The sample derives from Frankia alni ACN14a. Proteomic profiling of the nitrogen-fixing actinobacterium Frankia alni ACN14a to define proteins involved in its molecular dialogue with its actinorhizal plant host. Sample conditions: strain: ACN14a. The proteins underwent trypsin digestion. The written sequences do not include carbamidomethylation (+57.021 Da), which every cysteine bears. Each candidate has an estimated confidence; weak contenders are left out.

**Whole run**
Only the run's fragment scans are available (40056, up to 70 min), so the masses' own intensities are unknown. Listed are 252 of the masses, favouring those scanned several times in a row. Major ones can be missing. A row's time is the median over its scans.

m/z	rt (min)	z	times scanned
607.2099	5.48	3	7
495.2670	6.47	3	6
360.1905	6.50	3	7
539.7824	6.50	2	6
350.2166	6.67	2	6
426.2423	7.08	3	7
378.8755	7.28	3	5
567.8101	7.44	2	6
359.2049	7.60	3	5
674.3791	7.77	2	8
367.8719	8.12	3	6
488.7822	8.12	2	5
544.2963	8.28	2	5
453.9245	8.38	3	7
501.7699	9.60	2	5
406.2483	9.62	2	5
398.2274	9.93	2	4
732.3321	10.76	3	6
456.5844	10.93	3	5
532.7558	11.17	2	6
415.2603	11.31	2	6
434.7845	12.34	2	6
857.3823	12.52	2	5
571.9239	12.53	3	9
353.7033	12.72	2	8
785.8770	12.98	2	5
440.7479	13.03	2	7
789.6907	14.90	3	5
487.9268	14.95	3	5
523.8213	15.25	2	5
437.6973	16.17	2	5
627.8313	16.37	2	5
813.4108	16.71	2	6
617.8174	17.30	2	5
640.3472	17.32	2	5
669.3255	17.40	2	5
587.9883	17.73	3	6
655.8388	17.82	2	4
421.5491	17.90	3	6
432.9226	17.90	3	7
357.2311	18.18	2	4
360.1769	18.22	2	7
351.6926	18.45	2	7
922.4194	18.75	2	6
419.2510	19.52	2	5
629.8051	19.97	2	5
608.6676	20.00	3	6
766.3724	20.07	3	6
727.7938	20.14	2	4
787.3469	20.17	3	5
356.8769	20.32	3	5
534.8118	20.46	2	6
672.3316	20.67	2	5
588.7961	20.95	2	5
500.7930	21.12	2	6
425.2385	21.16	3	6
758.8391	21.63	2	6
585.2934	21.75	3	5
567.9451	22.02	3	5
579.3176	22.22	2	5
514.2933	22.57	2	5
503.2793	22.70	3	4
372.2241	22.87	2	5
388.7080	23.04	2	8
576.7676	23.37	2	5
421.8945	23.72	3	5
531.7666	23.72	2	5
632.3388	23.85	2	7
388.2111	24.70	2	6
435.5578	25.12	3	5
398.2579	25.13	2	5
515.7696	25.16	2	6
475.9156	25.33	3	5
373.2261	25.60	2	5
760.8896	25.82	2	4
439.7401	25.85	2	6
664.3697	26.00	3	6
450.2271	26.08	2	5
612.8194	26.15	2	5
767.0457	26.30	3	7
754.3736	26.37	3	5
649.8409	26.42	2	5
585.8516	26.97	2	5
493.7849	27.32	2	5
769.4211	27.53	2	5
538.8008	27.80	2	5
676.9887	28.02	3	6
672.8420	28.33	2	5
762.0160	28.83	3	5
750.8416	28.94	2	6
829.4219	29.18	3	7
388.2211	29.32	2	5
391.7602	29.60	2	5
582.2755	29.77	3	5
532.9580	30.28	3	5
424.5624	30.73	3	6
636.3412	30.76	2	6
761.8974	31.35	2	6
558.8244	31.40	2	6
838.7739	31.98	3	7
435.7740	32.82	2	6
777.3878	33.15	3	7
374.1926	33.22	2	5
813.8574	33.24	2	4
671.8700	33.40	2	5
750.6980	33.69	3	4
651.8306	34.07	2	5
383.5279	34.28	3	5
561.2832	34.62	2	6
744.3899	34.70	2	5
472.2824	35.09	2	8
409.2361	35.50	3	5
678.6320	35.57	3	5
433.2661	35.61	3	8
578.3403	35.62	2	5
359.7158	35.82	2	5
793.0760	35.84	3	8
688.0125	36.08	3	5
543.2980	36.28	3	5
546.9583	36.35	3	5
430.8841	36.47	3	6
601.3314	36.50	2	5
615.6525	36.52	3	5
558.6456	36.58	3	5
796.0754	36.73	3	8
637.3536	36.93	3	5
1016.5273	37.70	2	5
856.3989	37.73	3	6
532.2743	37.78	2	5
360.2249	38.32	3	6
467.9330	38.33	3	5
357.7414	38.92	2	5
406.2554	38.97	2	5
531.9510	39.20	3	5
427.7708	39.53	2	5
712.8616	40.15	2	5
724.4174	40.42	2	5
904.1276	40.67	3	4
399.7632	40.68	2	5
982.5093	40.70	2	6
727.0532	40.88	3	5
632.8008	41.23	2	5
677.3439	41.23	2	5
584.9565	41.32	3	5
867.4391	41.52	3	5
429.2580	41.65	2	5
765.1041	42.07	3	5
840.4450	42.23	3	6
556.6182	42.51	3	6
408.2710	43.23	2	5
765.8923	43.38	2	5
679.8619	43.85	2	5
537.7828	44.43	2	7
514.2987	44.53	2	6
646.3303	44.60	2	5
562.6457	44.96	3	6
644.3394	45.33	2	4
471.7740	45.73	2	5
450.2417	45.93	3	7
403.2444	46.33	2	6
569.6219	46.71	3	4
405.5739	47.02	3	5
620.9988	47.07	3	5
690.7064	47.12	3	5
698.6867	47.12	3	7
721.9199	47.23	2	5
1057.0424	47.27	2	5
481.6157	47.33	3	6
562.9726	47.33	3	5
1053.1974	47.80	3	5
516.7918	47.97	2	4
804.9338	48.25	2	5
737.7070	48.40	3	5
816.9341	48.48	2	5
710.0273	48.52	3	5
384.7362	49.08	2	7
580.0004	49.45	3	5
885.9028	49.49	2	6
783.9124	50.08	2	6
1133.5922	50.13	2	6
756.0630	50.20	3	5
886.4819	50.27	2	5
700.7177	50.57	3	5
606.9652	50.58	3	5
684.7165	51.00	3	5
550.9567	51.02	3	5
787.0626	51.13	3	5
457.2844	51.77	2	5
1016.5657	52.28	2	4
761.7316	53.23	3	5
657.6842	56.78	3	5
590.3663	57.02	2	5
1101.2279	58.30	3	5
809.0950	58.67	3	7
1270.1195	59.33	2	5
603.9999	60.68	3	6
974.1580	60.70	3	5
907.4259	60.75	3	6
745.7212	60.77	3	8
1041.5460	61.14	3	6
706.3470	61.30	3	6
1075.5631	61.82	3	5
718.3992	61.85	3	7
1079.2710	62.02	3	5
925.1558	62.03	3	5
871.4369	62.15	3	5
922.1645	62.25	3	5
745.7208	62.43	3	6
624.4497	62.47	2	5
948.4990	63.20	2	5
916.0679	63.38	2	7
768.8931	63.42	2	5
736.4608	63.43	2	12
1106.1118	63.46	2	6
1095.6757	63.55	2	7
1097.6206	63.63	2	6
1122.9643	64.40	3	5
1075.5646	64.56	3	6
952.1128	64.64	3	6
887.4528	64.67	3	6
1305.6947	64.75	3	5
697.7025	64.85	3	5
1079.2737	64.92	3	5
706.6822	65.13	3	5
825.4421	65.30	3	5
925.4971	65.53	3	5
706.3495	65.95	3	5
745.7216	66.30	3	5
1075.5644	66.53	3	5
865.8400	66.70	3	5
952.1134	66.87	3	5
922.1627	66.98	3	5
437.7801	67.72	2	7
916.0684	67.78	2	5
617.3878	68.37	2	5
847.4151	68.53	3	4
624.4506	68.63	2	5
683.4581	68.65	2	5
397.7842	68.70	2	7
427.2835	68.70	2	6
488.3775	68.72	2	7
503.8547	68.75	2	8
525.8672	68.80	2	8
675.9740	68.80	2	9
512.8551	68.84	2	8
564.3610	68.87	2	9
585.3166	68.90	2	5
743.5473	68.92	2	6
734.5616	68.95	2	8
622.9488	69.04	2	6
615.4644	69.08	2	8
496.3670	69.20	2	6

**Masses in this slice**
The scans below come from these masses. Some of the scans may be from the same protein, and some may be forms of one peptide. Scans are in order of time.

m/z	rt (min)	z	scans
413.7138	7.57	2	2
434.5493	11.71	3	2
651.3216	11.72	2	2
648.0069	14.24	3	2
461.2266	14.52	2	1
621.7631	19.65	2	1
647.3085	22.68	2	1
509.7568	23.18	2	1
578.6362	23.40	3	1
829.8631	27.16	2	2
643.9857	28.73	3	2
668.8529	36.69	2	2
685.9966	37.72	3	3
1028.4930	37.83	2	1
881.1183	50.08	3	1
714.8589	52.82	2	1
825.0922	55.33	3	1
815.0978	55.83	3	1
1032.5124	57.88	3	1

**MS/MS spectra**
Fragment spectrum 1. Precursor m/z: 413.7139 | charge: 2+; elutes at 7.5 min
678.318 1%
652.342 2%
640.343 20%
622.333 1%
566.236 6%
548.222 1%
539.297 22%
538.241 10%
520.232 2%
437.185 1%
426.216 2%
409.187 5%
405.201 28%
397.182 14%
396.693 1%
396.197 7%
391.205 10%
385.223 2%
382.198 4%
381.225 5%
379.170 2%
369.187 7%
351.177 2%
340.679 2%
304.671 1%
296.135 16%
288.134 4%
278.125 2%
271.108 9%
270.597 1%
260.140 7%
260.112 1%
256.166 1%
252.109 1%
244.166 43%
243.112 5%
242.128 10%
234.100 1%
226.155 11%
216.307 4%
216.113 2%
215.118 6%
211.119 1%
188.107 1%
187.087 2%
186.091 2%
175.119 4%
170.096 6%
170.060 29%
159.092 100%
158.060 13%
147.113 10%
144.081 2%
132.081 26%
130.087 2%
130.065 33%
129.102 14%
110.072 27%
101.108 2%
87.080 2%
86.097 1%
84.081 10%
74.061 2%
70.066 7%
Explained peaks:
- y1 +K, 147.113
- y2 +P, 244.166
- y3 +H, 381.225
- y5 +GT, 539.297
- y6 +T, 640.343
- b2 +WT, 288.134
- y1-H2O, 129.102
- y1-NH3, 130.087
- y2-H2O, 226.155
- y6-H2O, 622.333
- a2, 260.140
- parent-NH3 2+, 405.201
- internal-GTH-H2O, 278.125
- internal-GTH, 296.135
- internal-TGTH, 397.182
- imm(P), 70.066
- imm(T), 74.061
- imm(K-NH3), 84.081
- imm(K), 101.108
- imm(H), 110.072
- imm(W), 159.092
Leading candidate: WTGTHPK - 99%
Protein: Secreted protein (Partial match) (FRAAL4360, Q0RHM4)

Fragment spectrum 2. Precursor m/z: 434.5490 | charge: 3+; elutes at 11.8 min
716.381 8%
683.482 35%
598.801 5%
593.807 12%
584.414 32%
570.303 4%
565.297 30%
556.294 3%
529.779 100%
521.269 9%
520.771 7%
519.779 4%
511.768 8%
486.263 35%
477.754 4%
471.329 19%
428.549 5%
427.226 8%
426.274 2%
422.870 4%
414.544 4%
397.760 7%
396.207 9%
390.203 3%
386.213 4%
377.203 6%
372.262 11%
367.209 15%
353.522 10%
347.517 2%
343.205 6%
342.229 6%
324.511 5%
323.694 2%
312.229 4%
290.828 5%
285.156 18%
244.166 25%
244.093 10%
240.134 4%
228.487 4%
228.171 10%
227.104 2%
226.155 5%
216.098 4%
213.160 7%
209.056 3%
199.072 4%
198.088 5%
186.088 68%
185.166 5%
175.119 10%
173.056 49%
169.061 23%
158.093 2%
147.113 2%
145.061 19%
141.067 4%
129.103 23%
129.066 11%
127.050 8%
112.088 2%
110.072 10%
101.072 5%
Explained peaks:
- y1 +R, 175.119
- y3 +PA, 343.205
- y5 2+ +FR, 323.694
- y6 2+ +S, 367.209
- y8 2+ +TH, 486.263
- y9 2+ +S, 529.779
- y9 3+, 353.522
- y10 2+ +A, 565.297
- y10 3+, 377.203
- y11 2+ +G, 593.807
- y11 3+, 396.207
- b2 +DG, 173.056
- b3 +A, 244.093
- y1-NH3, 158.093
- y6-NH3, 716.381
- y7-NH3 2+, 427.226
- y8-NH3 2+, 477.754
- y9-H2O 2+, 520.771
- y9-NH3 2+, 521.269
- y10-H2O 2+, 556.294
- a2, 145.061
- a3, 216.098
- parent-H2O 3+, 428.549
- internal-GA-CO, 101.072
- internal-GA, 129.066
- imm(H), 110.072
- imm(R-NH3), 112.088
Leading candidate: DGASTHSFRPAR - 99%
Protein: Secreted protein (Partial match) (FRAAL4360, Q0RHM4)
Likely also present: GQVIVKPK/2 at m/z 434.78, with y1 147.113, b2 186.088, y2 244.166, b3 285.156, y3 372.262, y4 471.329, y5 584.414, y6 683.482

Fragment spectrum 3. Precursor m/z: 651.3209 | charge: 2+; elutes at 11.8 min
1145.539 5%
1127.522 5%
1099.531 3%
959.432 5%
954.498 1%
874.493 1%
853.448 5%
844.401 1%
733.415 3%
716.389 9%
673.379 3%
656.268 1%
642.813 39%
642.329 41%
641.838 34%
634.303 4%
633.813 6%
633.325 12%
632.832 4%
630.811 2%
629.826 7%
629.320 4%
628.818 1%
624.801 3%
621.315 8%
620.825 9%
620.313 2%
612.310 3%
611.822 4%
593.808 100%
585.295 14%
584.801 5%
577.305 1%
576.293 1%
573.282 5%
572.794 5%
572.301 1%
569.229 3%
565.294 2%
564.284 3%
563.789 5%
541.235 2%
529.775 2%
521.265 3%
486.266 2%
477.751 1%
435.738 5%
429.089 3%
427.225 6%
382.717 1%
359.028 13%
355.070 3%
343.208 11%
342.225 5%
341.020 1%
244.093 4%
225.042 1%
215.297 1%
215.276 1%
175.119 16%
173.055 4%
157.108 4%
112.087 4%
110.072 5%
Same neutral mass as scan 2, in a different charge state and at about the same time. Shared peaks include scan 2's b2, b3, y1, y3, y8 2+, y9 2+, y10 2+ and y11 2+.
Explained peaks:
- y1 +R, 175.119
- y3 +PA, 343.208
- y6 +SFR, 733.415
- y7 2+ +H, 435.738
- y8 2+ +T, 486.266
- y9 2+ +S, 529.775
- y10 2+ +A, 565.294
- y11 2+ +G, 593.808
- b2 +DG, 173.055
- b3 +A, 244.093
- b6 +STH, 569.229
- b7 +S, 656.268
- b9 +FR, 959.432
- b11 +PA, 1127.522
- y1-H2O, 157.108
- y6-NH3, 716.389
- y7-NH3, 853.448
- y7-NH3 2+, 427.225
- y8-NH3, 954.498
- y8-NH3 2+, 477.751
- y9-NH3 2+, 521.265
- y11-H2O 2+, 584.801
- y11-NH3 2+, 585.295
- a6, 541.235
- a11, 1099.531
- parent-NH3 2+, 642.813
- imm(H), 110.072
- imm(R-NH3), 112.087
Leading candidate: DGASTHSFRPAR - 99%
Protein: Secreted protein (Partial match) (FRAAL4360, Q0RHM4)

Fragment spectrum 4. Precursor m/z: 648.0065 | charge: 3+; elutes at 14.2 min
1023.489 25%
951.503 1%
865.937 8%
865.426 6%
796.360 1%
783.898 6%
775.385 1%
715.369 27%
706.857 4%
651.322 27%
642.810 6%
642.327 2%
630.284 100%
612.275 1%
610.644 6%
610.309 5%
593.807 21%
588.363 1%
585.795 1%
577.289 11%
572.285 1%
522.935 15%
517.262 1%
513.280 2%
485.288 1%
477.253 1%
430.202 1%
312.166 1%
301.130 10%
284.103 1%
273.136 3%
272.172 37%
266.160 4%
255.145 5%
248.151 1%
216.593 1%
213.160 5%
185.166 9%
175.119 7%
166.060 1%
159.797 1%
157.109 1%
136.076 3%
Explained peaks:
- y1 +R, 175.119
- y11 2+, 593.807
- y12 2+ +D, 651.322
- y13 2+ +K, 715.369
- y14 2+ +H, 783.898
- y14 3+, 522.935
- y15 2+ +Y, 865.426
- y15 3+, 577.289
- y16 3+ +V, 610.309
- b2 +IV, 213.160
- b4 +YH, 513.280
- y1-H2O, 157.109
- y12-NH3 2+, 642.810
- y13-NH3 2+, 706.857
- y14-NH3 2+, 775.385
- a2, 185.166
- a4, 485.288
- parent-NH3 3+, 642.327
- imm(Y), 136.076
- y16 3+ isotope, 610.644
Leading candidate: IVYHKDGASTHSFRPAR - 90%
Protein: Secreted protein (Partial match) (FRAAL4360, Q0RHM4)

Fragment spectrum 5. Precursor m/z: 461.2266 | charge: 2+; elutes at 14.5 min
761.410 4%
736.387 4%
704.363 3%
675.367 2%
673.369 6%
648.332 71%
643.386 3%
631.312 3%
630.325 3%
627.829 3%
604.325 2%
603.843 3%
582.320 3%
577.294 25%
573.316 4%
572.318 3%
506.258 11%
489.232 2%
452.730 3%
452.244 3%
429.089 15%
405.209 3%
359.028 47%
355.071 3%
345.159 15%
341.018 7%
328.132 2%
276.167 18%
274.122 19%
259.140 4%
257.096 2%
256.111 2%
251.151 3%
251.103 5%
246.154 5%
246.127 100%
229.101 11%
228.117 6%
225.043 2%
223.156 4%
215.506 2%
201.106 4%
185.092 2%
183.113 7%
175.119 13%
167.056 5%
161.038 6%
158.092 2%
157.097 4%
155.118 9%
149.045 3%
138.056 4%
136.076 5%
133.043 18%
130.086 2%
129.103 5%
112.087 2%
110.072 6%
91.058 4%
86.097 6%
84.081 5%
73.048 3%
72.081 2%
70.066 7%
Explained peaks:
- y1 +R, 175.119
- y2 +T, 276.167
- y3 +E, 405.209
- y4 +T, 506.258
- y5 +A, 577.294
- y6 +A, 648.332
- y7 +L, 761.410
- b2 +CL, 274.122
- b3 +A, 345.159
- y1-NH3, 158.092
- y2-NH3, 259.140
- y4-NH3, 489.232
- y6-H2O, 630.325
- b2-H2O, 256.111
- a1, 133.043
- a2, 246.127
- imm(L/I), 86.097
- imm(R-NH3), 112.087
Leading candidate: CLAATETR - 99%
Protein: Secreted protein (Partial match) (FRAAL4360, Q0RHM4)

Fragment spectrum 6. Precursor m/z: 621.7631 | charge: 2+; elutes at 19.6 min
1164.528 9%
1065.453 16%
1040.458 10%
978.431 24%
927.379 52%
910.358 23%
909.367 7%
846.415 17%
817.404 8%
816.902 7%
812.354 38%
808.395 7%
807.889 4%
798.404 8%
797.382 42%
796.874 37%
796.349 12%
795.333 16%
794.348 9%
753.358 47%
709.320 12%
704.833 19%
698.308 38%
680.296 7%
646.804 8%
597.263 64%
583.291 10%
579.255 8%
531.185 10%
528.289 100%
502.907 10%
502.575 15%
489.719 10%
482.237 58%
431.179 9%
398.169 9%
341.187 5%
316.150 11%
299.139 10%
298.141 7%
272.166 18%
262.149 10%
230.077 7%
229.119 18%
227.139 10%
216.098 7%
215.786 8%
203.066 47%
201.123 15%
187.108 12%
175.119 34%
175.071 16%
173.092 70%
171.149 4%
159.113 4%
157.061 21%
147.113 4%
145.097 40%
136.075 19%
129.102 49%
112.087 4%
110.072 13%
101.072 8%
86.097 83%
Explained peaks:
- y1 +R, 175.119
- y2 +S, 262.149
- y4 +GY, 482.237
- y5 +N[+0.9840], 597.263
- y5 2+, 299.139
- y6 +T, 698.308
- y7 +N, 812.354
- y8 +D, 927.379
- y9 +L, 1040.458
- b2 +SD, 203.066
- b3 +L, 316.150
- b4 +D, 431.179
- y5-H2O, 579.255
- y6-H2O, 680.296
- y7-H2O, 794.348
- y7-NH3, 795.333
- y7-NH3 2+, 398.169
- y8-H2O, 909.367
- y8-NH3, 910.358
- b3-H2O, 298.141
- a2, 175.071
- internal-DL-CO, 201.123
- internal-NT, 216.098
- internal-DL, 229.119
- internal-DN, 230.077
- imm(L/I), 86.097
- imm(R-NH3), 112.087
- imm(Y), 136.075
Leading candidate: SDLDNTN[+0.9840]GYSR - 99%
Protein: Secreted protein (Partial match) (FRAAL4360, Q0RHM4)

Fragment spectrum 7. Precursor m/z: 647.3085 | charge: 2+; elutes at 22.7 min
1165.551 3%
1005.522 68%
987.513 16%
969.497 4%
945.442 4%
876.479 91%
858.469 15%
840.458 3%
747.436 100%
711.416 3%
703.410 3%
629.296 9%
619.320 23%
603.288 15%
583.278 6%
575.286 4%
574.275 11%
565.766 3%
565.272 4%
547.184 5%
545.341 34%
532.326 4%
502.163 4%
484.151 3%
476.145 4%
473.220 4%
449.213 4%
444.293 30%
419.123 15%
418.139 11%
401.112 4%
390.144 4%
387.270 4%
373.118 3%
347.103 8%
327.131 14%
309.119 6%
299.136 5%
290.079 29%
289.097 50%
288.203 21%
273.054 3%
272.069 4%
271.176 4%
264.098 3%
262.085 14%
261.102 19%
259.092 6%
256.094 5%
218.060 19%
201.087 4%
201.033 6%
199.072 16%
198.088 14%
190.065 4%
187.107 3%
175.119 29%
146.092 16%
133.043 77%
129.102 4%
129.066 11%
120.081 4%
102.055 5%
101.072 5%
Explained peaks:
- y1 +R, 175.119
- y2 +I, 288.203
- y3 +V, 387.270
- y4 +G, 444.293
- y5 +T, 545.341
- y7 +TT, 747.436
- y8 +E, 876.479
- y9 +E, 1005.522
- y10 +C, 1165.551
- y10 2+, 583.278
- b2 +AG, 129.066
- b3 +C, 289.097
- b4 +E, 418.139
- b5 +E, 547.184
- y2-NH3, 271.176
- y8-H2O, 858.469
- y9-H2O, 987.513
- y10-H2O 2+, 574.275
- a2, 101.072
- a3, 261.102
- a4, 390.144
- internal-GC-CO, 190.065
- internal-GC, 218.060
- internal-EE, 259.092
- internal-CE-CO, 262.085
- internal-CE-H2O, 272.069
- internal-CE, 290.079
- internal-GCE, 347.103
- internal-CEE-H2O, 401.112
- internal-CEE, 419.123
- internal-GCEE, 476.145
- imm(E), 102.055
- imm(C(cam)), 133.043
Leading candidate: AGCEETTTGVIR - 99%
Protein: Adenosylhomocysteinase (ahcY, Q0RR77)

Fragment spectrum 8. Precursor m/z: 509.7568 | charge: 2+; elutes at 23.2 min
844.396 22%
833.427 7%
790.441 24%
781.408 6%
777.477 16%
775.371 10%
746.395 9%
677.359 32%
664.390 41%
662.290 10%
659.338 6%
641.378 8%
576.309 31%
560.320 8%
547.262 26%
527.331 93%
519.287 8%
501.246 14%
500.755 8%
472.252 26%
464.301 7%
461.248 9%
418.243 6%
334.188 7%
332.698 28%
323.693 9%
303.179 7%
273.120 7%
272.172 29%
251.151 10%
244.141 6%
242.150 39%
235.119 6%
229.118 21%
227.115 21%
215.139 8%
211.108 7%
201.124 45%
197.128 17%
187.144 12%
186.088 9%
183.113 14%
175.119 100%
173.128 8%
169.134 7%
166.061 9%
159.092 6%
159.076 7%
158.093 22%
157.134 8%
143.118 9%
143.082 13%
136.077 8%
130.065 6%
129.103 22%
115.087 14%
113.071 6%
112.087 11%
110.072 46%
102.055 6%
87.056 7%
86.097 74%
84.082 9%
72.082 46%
Explained peaks:
- y1 +R, 175.119
- y4 +WAD, 547.262
- y5 +D, 662.290
- y6 +I, 775.371
- b2 +SR, 244.141
- b4 +ID, 472.252
- b7 +WAD, 844.396
- y1-NH3, 158.093
- y2-NH3, 273.120
- b2-NH3, 227.115
- parent-H2O 2+, 500.755
- parent-NH3 2+, 501.246
- imm(L/I), 86.097
- imm(R-NH3), 112.087
- imm(W), 159.092
Leading candidate: SRIDWADR - 99%
Protein: Adenosylhomocysteinase (ahcY, Q0RR77)
Likely also present: EVLTGTGSVR/2 at m/z 509.78, with b2 229.118, y4 418.243, y5 519.287, y6 576.309, y7 677.359, y8 790.441

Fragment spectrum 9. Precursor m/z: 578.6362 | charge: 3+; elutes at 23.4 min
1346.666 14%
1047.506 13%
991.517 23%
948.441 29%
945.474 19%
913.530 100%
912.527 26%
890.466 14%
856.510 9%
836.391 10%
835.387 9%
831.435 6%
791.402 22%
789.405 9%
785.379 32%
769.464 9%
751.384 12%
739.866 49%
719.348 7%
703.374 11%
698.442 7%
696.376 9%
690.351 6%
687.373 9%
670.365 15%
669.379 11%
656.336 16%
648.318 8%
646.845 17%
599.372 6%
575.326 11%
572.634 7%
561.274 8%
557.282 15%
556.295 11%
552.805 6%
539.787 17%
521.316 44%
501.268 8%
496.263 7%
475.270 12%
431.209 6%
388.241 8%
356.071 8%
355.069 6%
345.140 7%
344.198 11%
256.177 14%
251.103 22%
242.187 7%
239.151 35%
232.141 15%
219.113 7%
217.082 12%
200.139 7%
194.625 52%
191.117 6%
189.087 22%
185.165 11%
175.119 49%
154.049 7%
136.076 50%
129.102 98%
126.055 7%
Explained peaks:
- y1 +R, 175.119
- y3 +GR, 388.241
- y3 2+, 194.625
- y6 2+ +LAD, 344.198
- y8 2+ +YV, 475.270
- y9 2+ +E, 539.787
- y13 2+, 739.866
- b2 +VR, 256.177
- b6, 656.336
- b7 +E, 785.379
- b8 +Y, 948.441
- b9 +V, 1047.506
- b12 +LAD, 1346.666
- y5-H2O, 556.295
- y5-NH3, 557.282
- y6-H2O, 669.379
- y6-NH3, 670.365
- b2-NH3, 239.151
- parent-H2O 3+, 572.634
- internal-ST, 189.087
- imm(Y), 136.076
Leading candidate: VRPSTDEYVLADGRR - 99%
Protein: Adenosylhomocysteinase (ahcY, Q0RR77)
Likely also present: SEQVSTLTVTDNRTGK/3 at m/z 579.30, with b2 217.082, b3 345.140, y5 575.326, y6 690.351, y7 791.402, y8 890.466, y9 991.517

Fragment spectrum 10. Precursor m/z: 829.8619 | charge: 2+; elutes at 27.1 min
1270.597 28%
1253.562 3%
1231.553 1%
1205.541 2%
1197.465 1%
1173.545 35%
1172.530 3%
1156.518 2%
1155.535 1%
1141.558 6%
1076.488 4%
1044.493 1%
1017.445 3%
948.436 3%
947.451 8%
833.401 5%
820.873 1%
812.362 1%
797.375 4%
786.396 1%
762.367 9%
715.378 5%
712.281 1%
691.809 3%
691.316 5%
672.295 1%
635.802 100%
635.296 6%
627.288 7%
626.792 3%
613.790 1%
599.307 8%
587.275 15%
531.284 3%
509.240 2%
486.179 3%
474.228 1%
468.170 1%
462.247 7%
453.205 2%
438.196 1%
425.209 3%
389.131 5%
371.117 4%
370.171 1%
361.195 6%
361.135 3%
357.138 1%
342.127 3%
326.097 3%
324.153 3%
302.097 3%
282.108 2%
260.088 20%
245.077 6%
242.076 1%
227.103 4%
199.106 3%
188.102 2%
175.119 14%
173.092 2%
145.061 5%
Explained peaks:
- y1 +R, 175.119
- y2 +W, 361.195
- y3 +T, 462.247
- y4 +H, 599.307
- y5 +Y, 762.367
- y6 +A, 833.401
- y7 +N, 947.451
- y7 2+, 474.228
- y8 +E, 1076.488
- y9 +P, 1173.545
- y9 2+, 587.275
- y10 +P, 1270.597
- y10 2+, 635.802
- b2 +SG, 145.061
- b3 +D, 260.088
- b4 +E, 389.131
- b5 +P, 486.179
- b7 +PE, 712.281
- y9-H2O, 1155.535
- y9-NH3, 1156.518
- y10-NH3, 1253.562
- y10-H2O 2+, 626.792
- y10-NH3 2+, 627.288
- y11-H2O 2+, 691.316
- y11-NH3 2+, 691.809
- b3-H2O, 242.076
- b4-H2O, 371.117
- b5-H2O, 468.170
- a4, 361.135
- internal-EP-CO, 199.106
- internal-EP, 227.103
- internal-DE, 245.077
- internal-GDE, 302.097
- internal-DEP, 342.127
- internal-PPEN, 438.196
- internal-PPENAY, 672.295
Leading candidate: SGDEPPENAYHTWR - 99%
Protein: Secreted protein (Partial match) (FRAAL4360, Q0RHM4)

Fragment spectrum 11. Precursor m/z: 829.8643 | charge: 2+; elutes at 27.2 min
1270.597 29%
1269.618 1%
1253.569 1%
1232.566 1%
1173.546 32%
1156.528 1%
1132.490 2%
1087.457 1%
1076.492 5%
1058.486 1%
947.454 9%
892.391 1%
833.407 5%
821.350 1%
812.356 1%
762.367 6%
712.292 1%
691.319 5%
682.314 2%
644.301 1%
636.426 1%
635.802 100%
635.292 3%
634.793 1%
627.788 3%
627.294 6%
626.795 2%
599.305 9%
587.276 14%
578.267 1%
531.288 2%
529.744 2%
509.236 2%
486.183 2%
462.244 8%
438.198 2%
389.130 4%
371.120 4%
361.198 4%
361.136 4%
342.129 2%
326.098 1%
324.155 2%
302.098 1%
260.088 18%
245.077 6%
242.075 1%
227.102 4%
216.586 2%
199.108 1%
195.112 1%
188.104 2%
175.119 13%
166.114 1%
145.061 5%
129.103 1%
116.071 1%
Same precursor as scan 10 and at about the same time. The peaks in common include scan 10's y5, y6, y7, y8, y9, y9 2+, y10 and y10 2+.
Explained peaks:
- y1 +R, 175.119
- y2 +W, 361.198
- y3 +T, 462.244
- y4 +H, 599.305
- y5 +Y, 762.367
- y6 +A, 833.407
- y7 +N, 947.454
- y8 +E, 1076.492
- y9 +P, 1173.546
- y9 2+, 587.276
- y10 +P, 1270.597
- y10 2+, 635.802
- b2 +SG, 145.061
- b3 +D, 260.088
- b4 +E, 389.130
- b5 +P, 486.183
- y8-H2O, 1058.486
- y8-H2O 2+, 529.744
- y9-NH3, 1156.528
- y9-H2O 2+, 578.267
- y10-NH3, 1253.569
- y10-H2O 2+, 626.795
- y10-NH3 2+, 627.294
- y11-H2O 2+, 691.319
- b3-H2O, 242.075
- b4-H2O, 371.120
- a4, 361.136
- parent-NH3 2+, 821.350
- internal-PP, 195.112
- internal-EP-CO, 199.108
- internal-EP, 227.102
- internal-DE, 245.077
- internal-GDE, 302.098
- internal-EPP, 324.155
- internal-DEP, 342.129
- internal-PPEN, 438.198
- internal-PPENA, 509.236
Leading candidate: SGDEPPENAYHTWR - 99%
Protein: Secreted protein (Partial match) (FRAAL4360, Q0RHM4)

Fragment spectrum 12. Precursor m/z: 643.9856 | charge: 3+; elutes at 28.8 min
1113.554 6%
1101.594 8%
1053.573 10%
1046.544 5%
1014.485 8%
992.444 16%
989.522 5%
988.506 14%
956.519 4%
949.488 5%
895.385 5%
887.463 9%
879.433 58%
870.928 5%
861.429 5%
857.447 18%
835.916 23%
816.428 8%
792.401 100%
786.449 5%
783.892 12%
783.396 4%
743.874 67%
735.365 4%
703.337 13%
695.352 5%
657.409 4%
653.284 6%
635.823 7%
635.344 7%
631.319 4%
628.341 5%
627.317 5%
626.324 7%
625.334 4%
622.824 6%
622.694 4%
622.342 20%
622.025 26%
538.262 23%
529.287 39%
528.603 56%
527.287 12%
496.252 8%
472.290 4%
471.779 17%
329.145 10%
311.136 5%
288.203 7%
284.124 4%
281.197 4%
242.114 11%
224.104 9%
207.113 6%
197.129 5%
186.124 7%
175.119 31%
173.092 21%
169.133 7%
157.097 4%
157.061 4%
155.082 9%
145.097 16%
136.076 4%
Explained peaks:
- y1 +R, 175.119
- y4 +SFE, 538.262
- y5 +D, 653.284
- y8 +GNA, 895.385
- y9 +P, 992.444
- y11 2+ +RL, 631.319
- y12 2+ +Q, 695.352
- y13 2+ +P, 743.874
- y14 2+ +P, 792.401
- y15 2+ +S, 835.916
- y16 2+ +S, 879.433
- b2 +AT, 173.092
- y13-NH3 2+, 735.365
- y14-H2O 2+, 783.396
- y14-NH3 2+, 783.892
- y16-NH3 2+, 870.928
- b2-H2O, 155.082
- b3-H2O, 242.114
- b4-H2O, 329.145
- a2, 145.097
Leading candidate: ATSSPPQRLPGNADSFER - 99%
Protein: Secreted protein (Partial match) (FRAAL4360, Q0RHM4)

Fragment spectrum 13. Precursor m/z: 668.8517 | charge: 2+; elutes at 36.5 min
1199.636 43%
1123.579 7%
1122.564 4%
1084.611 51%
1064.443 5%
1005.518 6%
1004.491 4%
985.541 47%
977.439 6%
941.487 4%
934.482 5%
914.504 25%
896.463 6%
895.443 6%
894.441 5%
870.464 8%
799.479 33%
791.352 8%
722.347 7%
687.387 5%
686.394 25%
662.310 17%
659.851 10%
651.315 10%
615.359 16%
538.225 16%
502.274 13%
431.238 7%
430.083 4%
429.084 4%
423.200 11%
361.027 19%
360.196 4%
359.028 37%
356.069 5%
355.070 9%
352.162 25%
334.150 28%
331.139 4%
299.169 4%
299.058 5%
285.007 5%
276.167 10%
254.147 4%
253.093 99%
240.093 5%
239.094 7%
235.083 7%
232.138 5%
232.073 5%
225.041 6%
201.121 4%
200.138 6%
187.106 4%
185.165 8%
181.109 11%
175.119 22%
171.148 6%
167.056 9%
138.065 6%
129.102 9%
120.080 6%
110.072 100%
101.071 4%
Explained peaks:
- y1 +R, 175.119
- y2 +G, 232.138
- y3 +Q, 360.196
- y4 +A, 431.238
- y5 +A, 502.274
- y6 +L, 615.359
- y7 +A, 686.394
- y8 +L, 799.479
- y9 +D, 914.504
- y10 +A, 985.541
- y11 +V, 1084.611
- y12 +D, 1199.636
- b2 +HD, 253.093
- b3 +V, 352.162
- b4 +A, 423.200
- b5 +D, 538.225
- b6 +L, 651.315
- b7 +A, 722.347
- b2-H2O, 235.083
- b3-H2O, 334.150
- parent-H2O 2+, 659.851
- imm(Q), 101.071
- imm(H), 110.072
Leading candidate: HDVADLALAAQGR - 99%
Protein: Adenosylhomocysteinase (ahcY, Q0RR77)

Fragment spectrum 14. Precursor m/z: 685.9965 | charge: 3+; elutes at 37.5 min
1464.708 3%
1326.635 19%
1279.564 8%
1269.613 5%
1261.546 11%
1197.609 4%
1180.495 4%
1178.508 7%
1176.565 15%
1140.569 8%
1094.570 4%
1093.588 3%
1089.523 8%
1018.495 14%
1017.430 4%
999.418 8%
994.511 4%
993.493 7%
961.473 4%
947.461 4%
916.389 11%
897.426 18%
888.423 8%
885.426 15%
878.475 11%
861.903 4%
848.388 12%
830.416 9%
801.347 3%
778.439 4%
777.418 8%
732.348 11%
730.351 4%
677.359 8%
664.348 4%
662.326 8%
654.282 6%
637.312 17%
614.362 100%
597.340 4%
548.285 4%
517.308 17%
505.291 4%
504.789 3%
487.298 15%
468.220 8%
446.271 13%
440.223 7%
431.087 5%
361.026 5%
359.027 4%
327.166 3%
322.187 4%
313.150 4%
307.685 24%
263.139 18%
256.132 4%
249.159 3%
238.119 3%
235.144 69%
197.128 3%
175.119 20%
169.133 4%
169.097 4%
Explained peaks:
- y1 +R, 175.119
- y4 +SAI, 446.271
- y5 +A, 517.308
- y6 +P, 614.362
- y6 2+, 307.685
- y7 +Y, 777.418
- y8 +T, 878.475
- y9 +D, 993.493
- y10 +F, 1140.569
- y11 +E, 1269.613
- y12 +G, 1326.635
- y13 2+ +H, 732.348
- y16 2+ +TSA, 861.903
- y17 2+ +A, 897.426
- b2 +YV, 263.139
- b7, 730.351
- b11, 1178.508
- b12 +T, 1279.564
- y6-NH3, 597.340
- y17-H2O 2+, 888.423
- b12-H2O, 1261.546
- a2, 235.144
- internal-PA, 169.097
- internal-PAS-H2O, 238.119
- internal-PAS, 256.132
- internal-PASA, 327.166
Leading candidate: YVATSAHGEFDTYPASAIR - 99%
Protein: Secreted protein (Partial match) (FRAAL4360, Q0RHM4)

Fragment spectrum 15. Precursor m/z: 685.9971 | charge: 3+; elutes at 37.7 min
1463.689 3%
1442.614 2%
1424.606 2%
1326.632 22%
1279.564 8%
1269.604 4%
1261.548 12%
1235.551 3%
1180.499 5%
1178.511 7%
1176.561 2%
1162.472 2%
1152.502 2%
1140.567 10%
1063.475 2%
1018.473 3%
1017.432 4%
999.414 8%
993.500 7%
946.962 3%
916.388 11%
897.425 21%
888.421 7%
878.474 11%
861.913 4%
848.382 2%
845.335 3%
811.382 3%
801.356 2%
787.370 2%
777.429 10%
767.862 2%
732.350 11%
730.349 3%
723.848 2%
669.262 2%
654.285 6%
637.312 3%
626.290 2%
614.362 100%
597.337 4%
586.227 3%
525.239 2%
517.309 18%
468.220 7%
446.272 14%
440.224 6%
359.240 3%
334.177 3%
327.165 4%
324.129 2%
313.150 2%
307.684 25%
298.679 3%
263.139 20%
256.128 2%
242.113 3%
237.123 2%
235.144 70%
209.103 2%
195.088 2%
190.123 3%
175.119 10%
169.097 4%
Same precursor as scan 14 and at about the same time. Shared peaks include scan 14's y8, y9, y10, y11, y12, y13 2+, y16 2+ and y17 2+.
Explained peaks:
- y1 +R, 175.119
- y3 +AI, 359.240
- y4 +S, 446.272
- y5 +A, 517.309
- y6 +P, 614.362
- y6 2+, 307.684
- y7 +Y, 777.429
- y8 +T, 878.474
- y9 +D, 993.500
- y10 +F, 1140.567
- y11 +E, 1269.604
- y12 +G, 1326.632
- y13 +H, 1463.689
- y13 2+, 732.350
- y14 2+ +A, 767.862
- y15 2+ +S, 811.382
- y16 2+ +T, 861.913
- y17 2+ +A, 897.425
- y18 2+ +V, 946.962
- b2 +YV, 263.139
- b3 +A, 334.177
- b7, 730.349
- b8 +G, 787.370
- b10 +EF, 1063.475
- b11 +D, 1178.511
- b12 +T, 1279.564
- b13 +Y, 1442.614
- y6-NH3, 597.337
- y6-H2O 2+, 298.679
- y17-H2O 2+, 888.421
- b12-H2O, 1261.548
- b13-H2O, 1424.606
- a2, 235.144
- internal-PA, 169.097
- internal-HG, 195.088
- internal-AH, 209.103
- internal-PAS, 256.128
- internal-HGE, 324.129
- internal-PASA, 327.165
Leading candidate: YVATSAHGEFDTYPASAIR - 99%
Protein: Secreted protein (Partial match) (FRAAL4360, Q0RHM4)

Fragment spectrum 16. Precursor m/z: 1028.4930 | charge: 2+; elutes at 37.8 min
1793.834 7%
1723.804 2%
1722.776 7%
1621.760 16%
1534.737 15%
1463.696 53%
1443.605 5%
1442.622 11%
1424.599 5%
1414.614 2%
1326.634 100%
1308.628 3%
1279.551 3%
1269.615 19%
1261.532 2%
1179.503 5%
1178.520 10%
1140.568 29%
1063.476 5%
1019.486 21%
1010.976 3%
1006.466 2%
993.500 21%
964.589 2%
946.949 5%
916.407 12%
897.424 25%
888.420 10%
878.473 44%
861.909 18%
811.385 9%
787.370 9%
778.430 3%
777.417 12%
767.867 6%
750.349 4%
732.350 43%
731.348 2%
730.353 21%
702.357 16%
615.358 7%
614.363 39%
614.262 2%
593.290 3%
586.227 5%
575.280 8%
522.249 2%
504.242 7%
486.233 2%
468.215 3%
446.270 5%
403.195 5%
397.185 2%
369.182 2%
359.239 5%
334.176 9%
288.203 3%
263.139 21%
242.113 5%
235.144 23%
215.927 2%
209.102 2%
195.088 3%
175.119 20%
The same neutral mass as scan 15, at another charge and at about the same time. Recurring here: scan 15's y12, y13, y13 2+, y14 2+, y15 2+, y16 2+, y17 2+ and y18 2+.
Explained peaks:
- y1 +R, 175.119
- y2 +I, 288.203
- y3 +A, 359.239
- y4 +S, 446.270
- y6 +PA, 614.363
- y7 +Y, 777.417
- y8 +T, 878.473
- y9 +D, 993.500
- y10 +F, 1140.568
- y11 +E, 1269.615
- y12 +G, 1326.634
- y13 +H, 1463.696
- y13 2+, 732.350
- y14 +A, 1534.737
- y14 2+, 767.867
- y15 +S, 1621.760
- y15 2+, 811.385
- y16 2+ +T, 861.909
- y17 +A, 1793.834
- y17 2+, 897.424
- y18 2+ +V, 946.949
- b2 +YV, 263.139
- b3 +A, 334.176
- b5 +TS, 522.249
- b6 +A, 593.290
- b7 +H, 730.353
- b8 +G, 787.370
- b9 +E, 916.407
- b10 +F, 1063.476
- b11 +D, 1178.520
- b12 +T, 1279.551
- b13 +Y, 1442.622
- y12-H2O, 1308.628
- y17-H2O 2+, 888.420
- b5-H2O, 504.242
- b6-H2O, 575.280
- b12-H2O, 1261.532
- b13-H2O, 1424.599
- a2, 235.144
- a7, 702.357
- parent-H2O 2+, 1019.486
- internal-HG, 195.088
- internal-AH, 209.102
- internal-TSAH, 397.185
Leading candidate: YVATSAHGEFDTYPASAIR - 99%
Protein: Secreted protein (Partial match) (FRAAL4360, Q0RHM4)

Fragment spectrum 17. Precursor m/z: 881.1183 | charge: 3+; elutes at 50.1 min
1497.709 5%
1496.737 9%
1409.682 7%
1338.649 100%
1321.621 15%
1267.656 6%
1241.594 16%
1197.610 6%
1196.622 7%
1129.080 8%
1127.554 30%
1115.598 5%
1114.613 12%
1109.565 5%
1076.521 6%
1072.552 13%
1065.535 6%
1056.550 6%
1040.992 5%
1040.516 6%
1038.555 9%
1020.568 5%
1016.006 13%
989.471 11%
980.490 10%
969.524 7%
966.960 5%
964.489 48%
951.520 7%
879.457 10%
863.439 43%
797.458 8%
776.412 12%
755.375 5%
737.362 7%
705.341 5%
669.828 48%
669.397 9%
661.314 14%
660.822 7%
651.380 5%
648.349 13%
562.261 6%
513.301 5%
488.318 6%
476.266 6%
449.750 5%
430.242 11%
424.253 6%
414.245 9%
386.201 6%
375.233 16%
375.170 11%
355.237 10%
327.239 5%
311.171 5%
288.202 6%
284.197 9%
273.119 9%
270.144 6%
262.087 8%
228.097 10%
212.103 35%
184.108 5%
Explained peaks: nothing assigned
Leading candidate: none found

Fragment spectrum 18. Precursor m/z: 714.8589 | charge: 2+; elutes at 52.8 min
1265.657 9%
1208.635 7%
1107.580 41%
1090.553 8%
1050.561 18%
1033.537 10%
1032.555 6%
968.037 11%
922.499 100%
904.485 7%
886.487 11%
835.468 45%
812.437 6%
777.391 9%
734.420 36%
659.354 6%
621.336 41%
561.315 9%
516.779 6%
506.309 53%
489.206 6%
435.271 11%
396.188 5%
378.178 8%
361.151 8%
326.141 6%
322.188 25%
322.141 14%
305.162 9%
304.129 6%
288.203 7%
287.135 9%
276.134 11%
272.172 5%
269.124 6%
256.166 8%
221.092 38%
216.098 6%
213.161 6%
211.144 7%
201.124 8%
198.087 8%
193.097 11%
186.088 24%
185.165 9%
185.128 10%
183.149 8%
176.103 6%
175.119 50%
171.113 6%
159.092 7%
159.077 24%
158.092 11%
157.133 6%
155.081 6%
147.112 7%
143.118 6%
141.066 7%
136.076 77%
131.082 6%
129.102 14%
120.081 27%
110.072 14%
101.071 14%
Explained peaks:
- y1 +R, 175.119
- y2 +F, 322.188
- y3 +I, 435.271
- y4 +A, 506.309
- y5 +D, 621.336
- y6 +L, 734.420
- y7 +T, 835.468
- y8 +S, 922.499
- y9 +Q, 1050.561
- y10 +G, 1107.580
- y11 +T, 1208.635
- y12 +G, 1265.657
- b2 +YG, 221.092
- b3 +T, 322.141
- y1-NH3, 158.092
- y2-NH3, 305.162
- y8-H2O, 904.485
- y9-H2O, 1032.555
- y9-NH3, 1033.537
- y9-H2O 2+, 516.779
- y10-NH3, 1090.553
- b3-H2O, 304.129
- b4-H2O, 361.151
- b5-H2O, 489.206
- a2, 193.097
- internal-GT-CO, 131.082
- internal-GT-H2O, 141.066
- internal-AI-CO, 157.133
- internal-GT, 159.077
- internal-AI, 185.128
- internal-GQ, 186.088
- internal-QS-H2O, 198.087
- internal-QS, 216.098
- internal-TGQ-H2O, 269.124
- internal-TGQ, 287.135
- imm(Q), 101.071
- imm(F), 120.081
- imm(Y), 136.076
Leading candidate: YGTGQSTLDAIFR - 99%
Protein: Adenosylhomocysteinase (ahcY, Q0RR77)

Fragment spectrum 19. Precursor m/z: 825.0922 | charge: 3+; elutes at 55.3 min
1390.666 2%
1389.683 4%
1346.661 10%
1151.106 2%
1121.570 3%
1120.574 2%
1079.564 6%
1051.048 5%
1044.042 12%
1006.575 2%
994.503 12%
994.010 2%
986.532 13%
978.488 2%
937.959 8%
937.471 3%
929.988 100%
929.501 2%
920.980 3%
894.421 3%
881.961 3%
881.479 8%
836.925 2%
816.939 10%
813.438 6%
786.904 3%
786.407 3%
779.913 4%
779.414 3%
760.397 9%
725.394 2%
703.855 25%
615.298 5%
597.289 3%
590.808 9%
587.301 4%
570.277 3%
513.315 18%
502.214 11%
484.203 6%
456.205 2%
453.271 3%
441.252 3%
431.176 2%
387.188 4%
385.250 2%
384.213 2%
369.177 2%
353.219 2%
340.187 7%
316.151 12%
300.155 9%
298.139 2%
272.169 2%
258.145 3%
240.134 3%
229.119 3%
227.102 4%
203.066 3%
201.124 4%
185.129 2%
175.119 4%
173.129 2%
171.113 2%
Explained peaks:
- y1 +R, 175.119
- y2 +P, 272.169
- y5 +AGL, 513.315
- y7 +PD, 725.394
- y8 2+ +R, 441.252
- y11 2+ +PSD, 590.808
- y13 2+ +PE, 703.855
- y14 2+ +L, 760.397
- y15 2+ +L, 816.939
- y17 2+ +PE, 929.988
- y18 2+ +L, 986.532
- y19 2+ +D, 1044.042
- y20 2+ +A, 1079.564
- b2 +SD, 203.066
- b3 +L, 316.151
- b4 +A, 387.188
- b5 +D, 502.214
- b6 +L, 615.298
- y13-NH3, 1389.683
- y17-H2O 2+, 920.980
- b3-H2O, 298.139
- b4-H2O, 369.177
- b5-H2O, 484.203
- b6-H2O, 597.289
- a6, 587.301
- internal-GL, 171.113
- internal-LA, 185.129
- internal-DL-CO, 201.124
- internal-PE, 227.102
- internal-DL, 229.119
- internal-DLA, 300.155
- internal-LPE, 340.187
- internal-LPEL, 453.271
Leading candidate: SDLADLPELLPEPSDRPDAGLPR - 99%
Protein: Adenosylhomocysteinase (ahcY, Q0RR77)

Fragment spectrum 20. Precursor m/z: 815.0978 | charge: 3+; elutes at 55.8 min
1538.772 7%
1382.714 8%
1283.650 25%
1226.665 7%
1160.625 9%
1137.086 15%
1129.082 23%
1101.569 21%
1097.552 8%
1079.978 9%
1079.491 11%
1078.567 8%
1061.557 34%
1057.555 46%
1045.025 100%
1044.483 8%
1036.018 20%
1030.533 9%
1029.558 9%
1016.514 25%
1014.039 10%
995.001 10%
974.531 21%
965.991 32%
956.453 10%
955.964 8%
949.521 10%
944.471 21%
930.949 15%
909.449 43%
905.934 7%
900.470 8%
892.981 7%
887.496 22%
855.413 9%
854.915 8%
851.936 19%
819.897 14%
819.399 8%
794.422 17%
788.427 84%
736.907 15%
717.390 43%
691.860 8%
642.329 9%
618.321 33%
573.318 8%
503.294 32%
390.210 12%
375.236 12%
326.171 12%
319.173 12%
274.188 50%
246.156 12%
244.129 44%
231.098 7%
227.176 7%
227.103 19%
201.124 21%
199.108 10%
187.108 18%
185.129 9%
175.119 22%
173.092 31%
Explained peaks:
- y1 +R, 175.119
- y3 +GS, 319.173
- y4 +A, 390.210
- y5 +L, 503.294
- y6 +D, 618.321
- y7 +V, 717.390
- y8 +A, 788.427
- y9 +V, 887.496
- y10 +S, 974.531
- y11 +S, 1061.557
- y12 +V, 1160.625
- y17 2+, 892.981
- y18 2+ +L, 949.521
- y19 2+ +E, 1014.039
- y20 2+ +E, 1078.567
- y21 2+ +T, 1129.082
- b2 +SV, 187.108
- b8, 944.471
- b9 +L, 1057.555
- b11 +PE, 1283.650
- b11 2+, 642.329
- b12 +V, 1382.714
- b12 2+, 691.860
- b14-H2O, 1538.772
- a9, 1029.558
- internal-LA, 185.129
- internal-PE-CO, 199.108
- internal-VT, 201.124
- internal-PE, 227.103
- internal-TE, 231.098
- internal-PEV, 326.171
Leading candidate: SVTEELERLPEVSSVAVDLAGSR - 99%
Protein: Regulator (FRAAL0988, Q0RS12)

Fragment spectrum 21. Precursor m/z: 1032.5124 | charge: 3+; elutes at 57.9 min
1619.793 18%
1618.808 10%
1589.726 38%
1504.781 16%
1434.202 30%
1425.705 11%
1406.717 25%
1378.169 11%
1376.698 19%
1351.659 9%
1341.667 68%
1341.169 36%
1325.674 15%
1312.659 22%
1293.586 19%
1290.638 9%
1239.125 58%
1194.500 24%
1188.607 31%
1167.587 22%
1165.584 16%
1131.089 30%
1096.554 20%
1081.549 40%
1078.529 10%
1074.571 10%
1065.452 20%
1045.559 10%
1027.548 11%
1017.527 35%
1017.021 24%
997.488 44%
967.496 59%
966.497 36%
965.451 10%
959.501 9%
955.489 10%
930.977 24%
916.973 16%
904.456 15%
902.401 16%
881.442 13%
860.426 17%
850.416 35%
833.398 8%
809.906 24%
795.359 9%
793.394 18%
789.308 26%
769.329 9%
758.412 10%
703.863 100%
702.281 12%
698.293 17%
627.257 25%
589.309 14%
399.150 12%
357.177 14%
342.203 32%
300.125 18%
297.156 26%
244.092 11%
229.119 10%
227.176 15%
Explained peaks:
- y3 +HGS, 300.125
- y6 +SWE, 702.281
- y7 +S, 789.308
- y8 +L, 902.401
- y9 +Y, 1065.452
- y10 +E, 1194.500
- y11 +V, 1293.586
- y14 +PAQ, 1589.726
- y14 2+, 795.359
- b8, 904.456
- b10 +GI, 1074.571
- b12 +DT, 1290.638
- b14 +LT, 1504.781
- b20 2+, 1096.554
Leading candidate: MKIETMGIGIDTLTPAQVEYLSSWEHGS as its M+2 isotope - 90%
Protein: Adenosylhomocysteinase (ahcY, Q0RR77)

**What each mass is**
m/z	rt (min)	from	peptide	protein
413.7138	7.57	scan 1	WTGTHPK	Secreted protein (Partial match) (Q0RHM4)
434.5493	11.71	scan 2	DGASTHSFRPAR	Secreted protein (Partial match) (Q0RHM4)
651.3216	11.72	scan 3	DGASTHSFRPAR	Secreted protein (Partial match) (Q0RHM4)
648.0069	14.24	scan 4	IVYHKDGASTHSFRPAR	Secreted protein (Partial match) (Q0RHM4)
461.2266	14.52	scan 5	CLAATETR	Secreted protein (Partial match) (Q0RHM4)
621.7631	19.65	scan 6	SDLDNTN[+0.9840]GYSR	Secreted protein (Partial match) (Q0RHM4)
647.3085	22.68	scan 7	AGCEETTTGVIR	ahcY
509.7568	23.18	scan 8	SRIDWADR	ahcY
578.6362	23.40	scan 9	VRPSTDEYVLADGRR	ahcY
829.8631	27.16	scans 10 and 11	SGDEPPENAYHTWR	Secreted protein (Partial match) (Q0RHM4)
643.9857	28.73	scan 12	ATSSPPQRLPGNADSFER	Secreted protein (Partial match) (Q0RHM4)
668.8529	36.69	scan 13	HDVADLALAAQGR	ahcY
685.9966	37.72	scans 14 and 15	YVATSAHGEFDTYPASAIR	Secreted protein (Partial match) (Q0RHM4)
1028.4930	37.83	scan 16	YVATSAHGEFDTYPASAIR	Secreted protein (Partial match) (Q0RHM4)
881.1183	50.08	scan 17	not assigned	-
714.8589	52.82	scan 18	YGTGQSTLDAIFR	ahcY
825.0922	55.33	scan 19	SDLADLPELLPEPSDRPDAGLPR	ahcY
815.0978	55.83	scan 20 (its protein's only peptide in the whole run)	SVTEELERLPEVSSVAVDLAGSR	Regulator (Q0RS12) (rests on one peptide)
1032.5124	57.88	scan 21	MKIETMGIGIDTLTPAQVEYLSSWEHGS as its M+2 isotope	ahcY

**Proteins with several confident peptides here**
- Scans 1, 2, 3, 4, 5, 6, 10, 11, 12, 14, 15 and 16: 8 peptides of Secreted protein (Partial match) (FRAAL4360, Q0RHM4). These scans cover residues 68-85, 128-138, 184-240 and 307-314 of its 315 residues.
- Scans 7, 8, 9, 13, 18, 19 and 21: 7 peptides of Adenosylhomocysteinase (ahcY, Q0RR77). These scans cover residues 2-45, 168-179, 209-221, 338-352 and 414-441 of its 441 residues.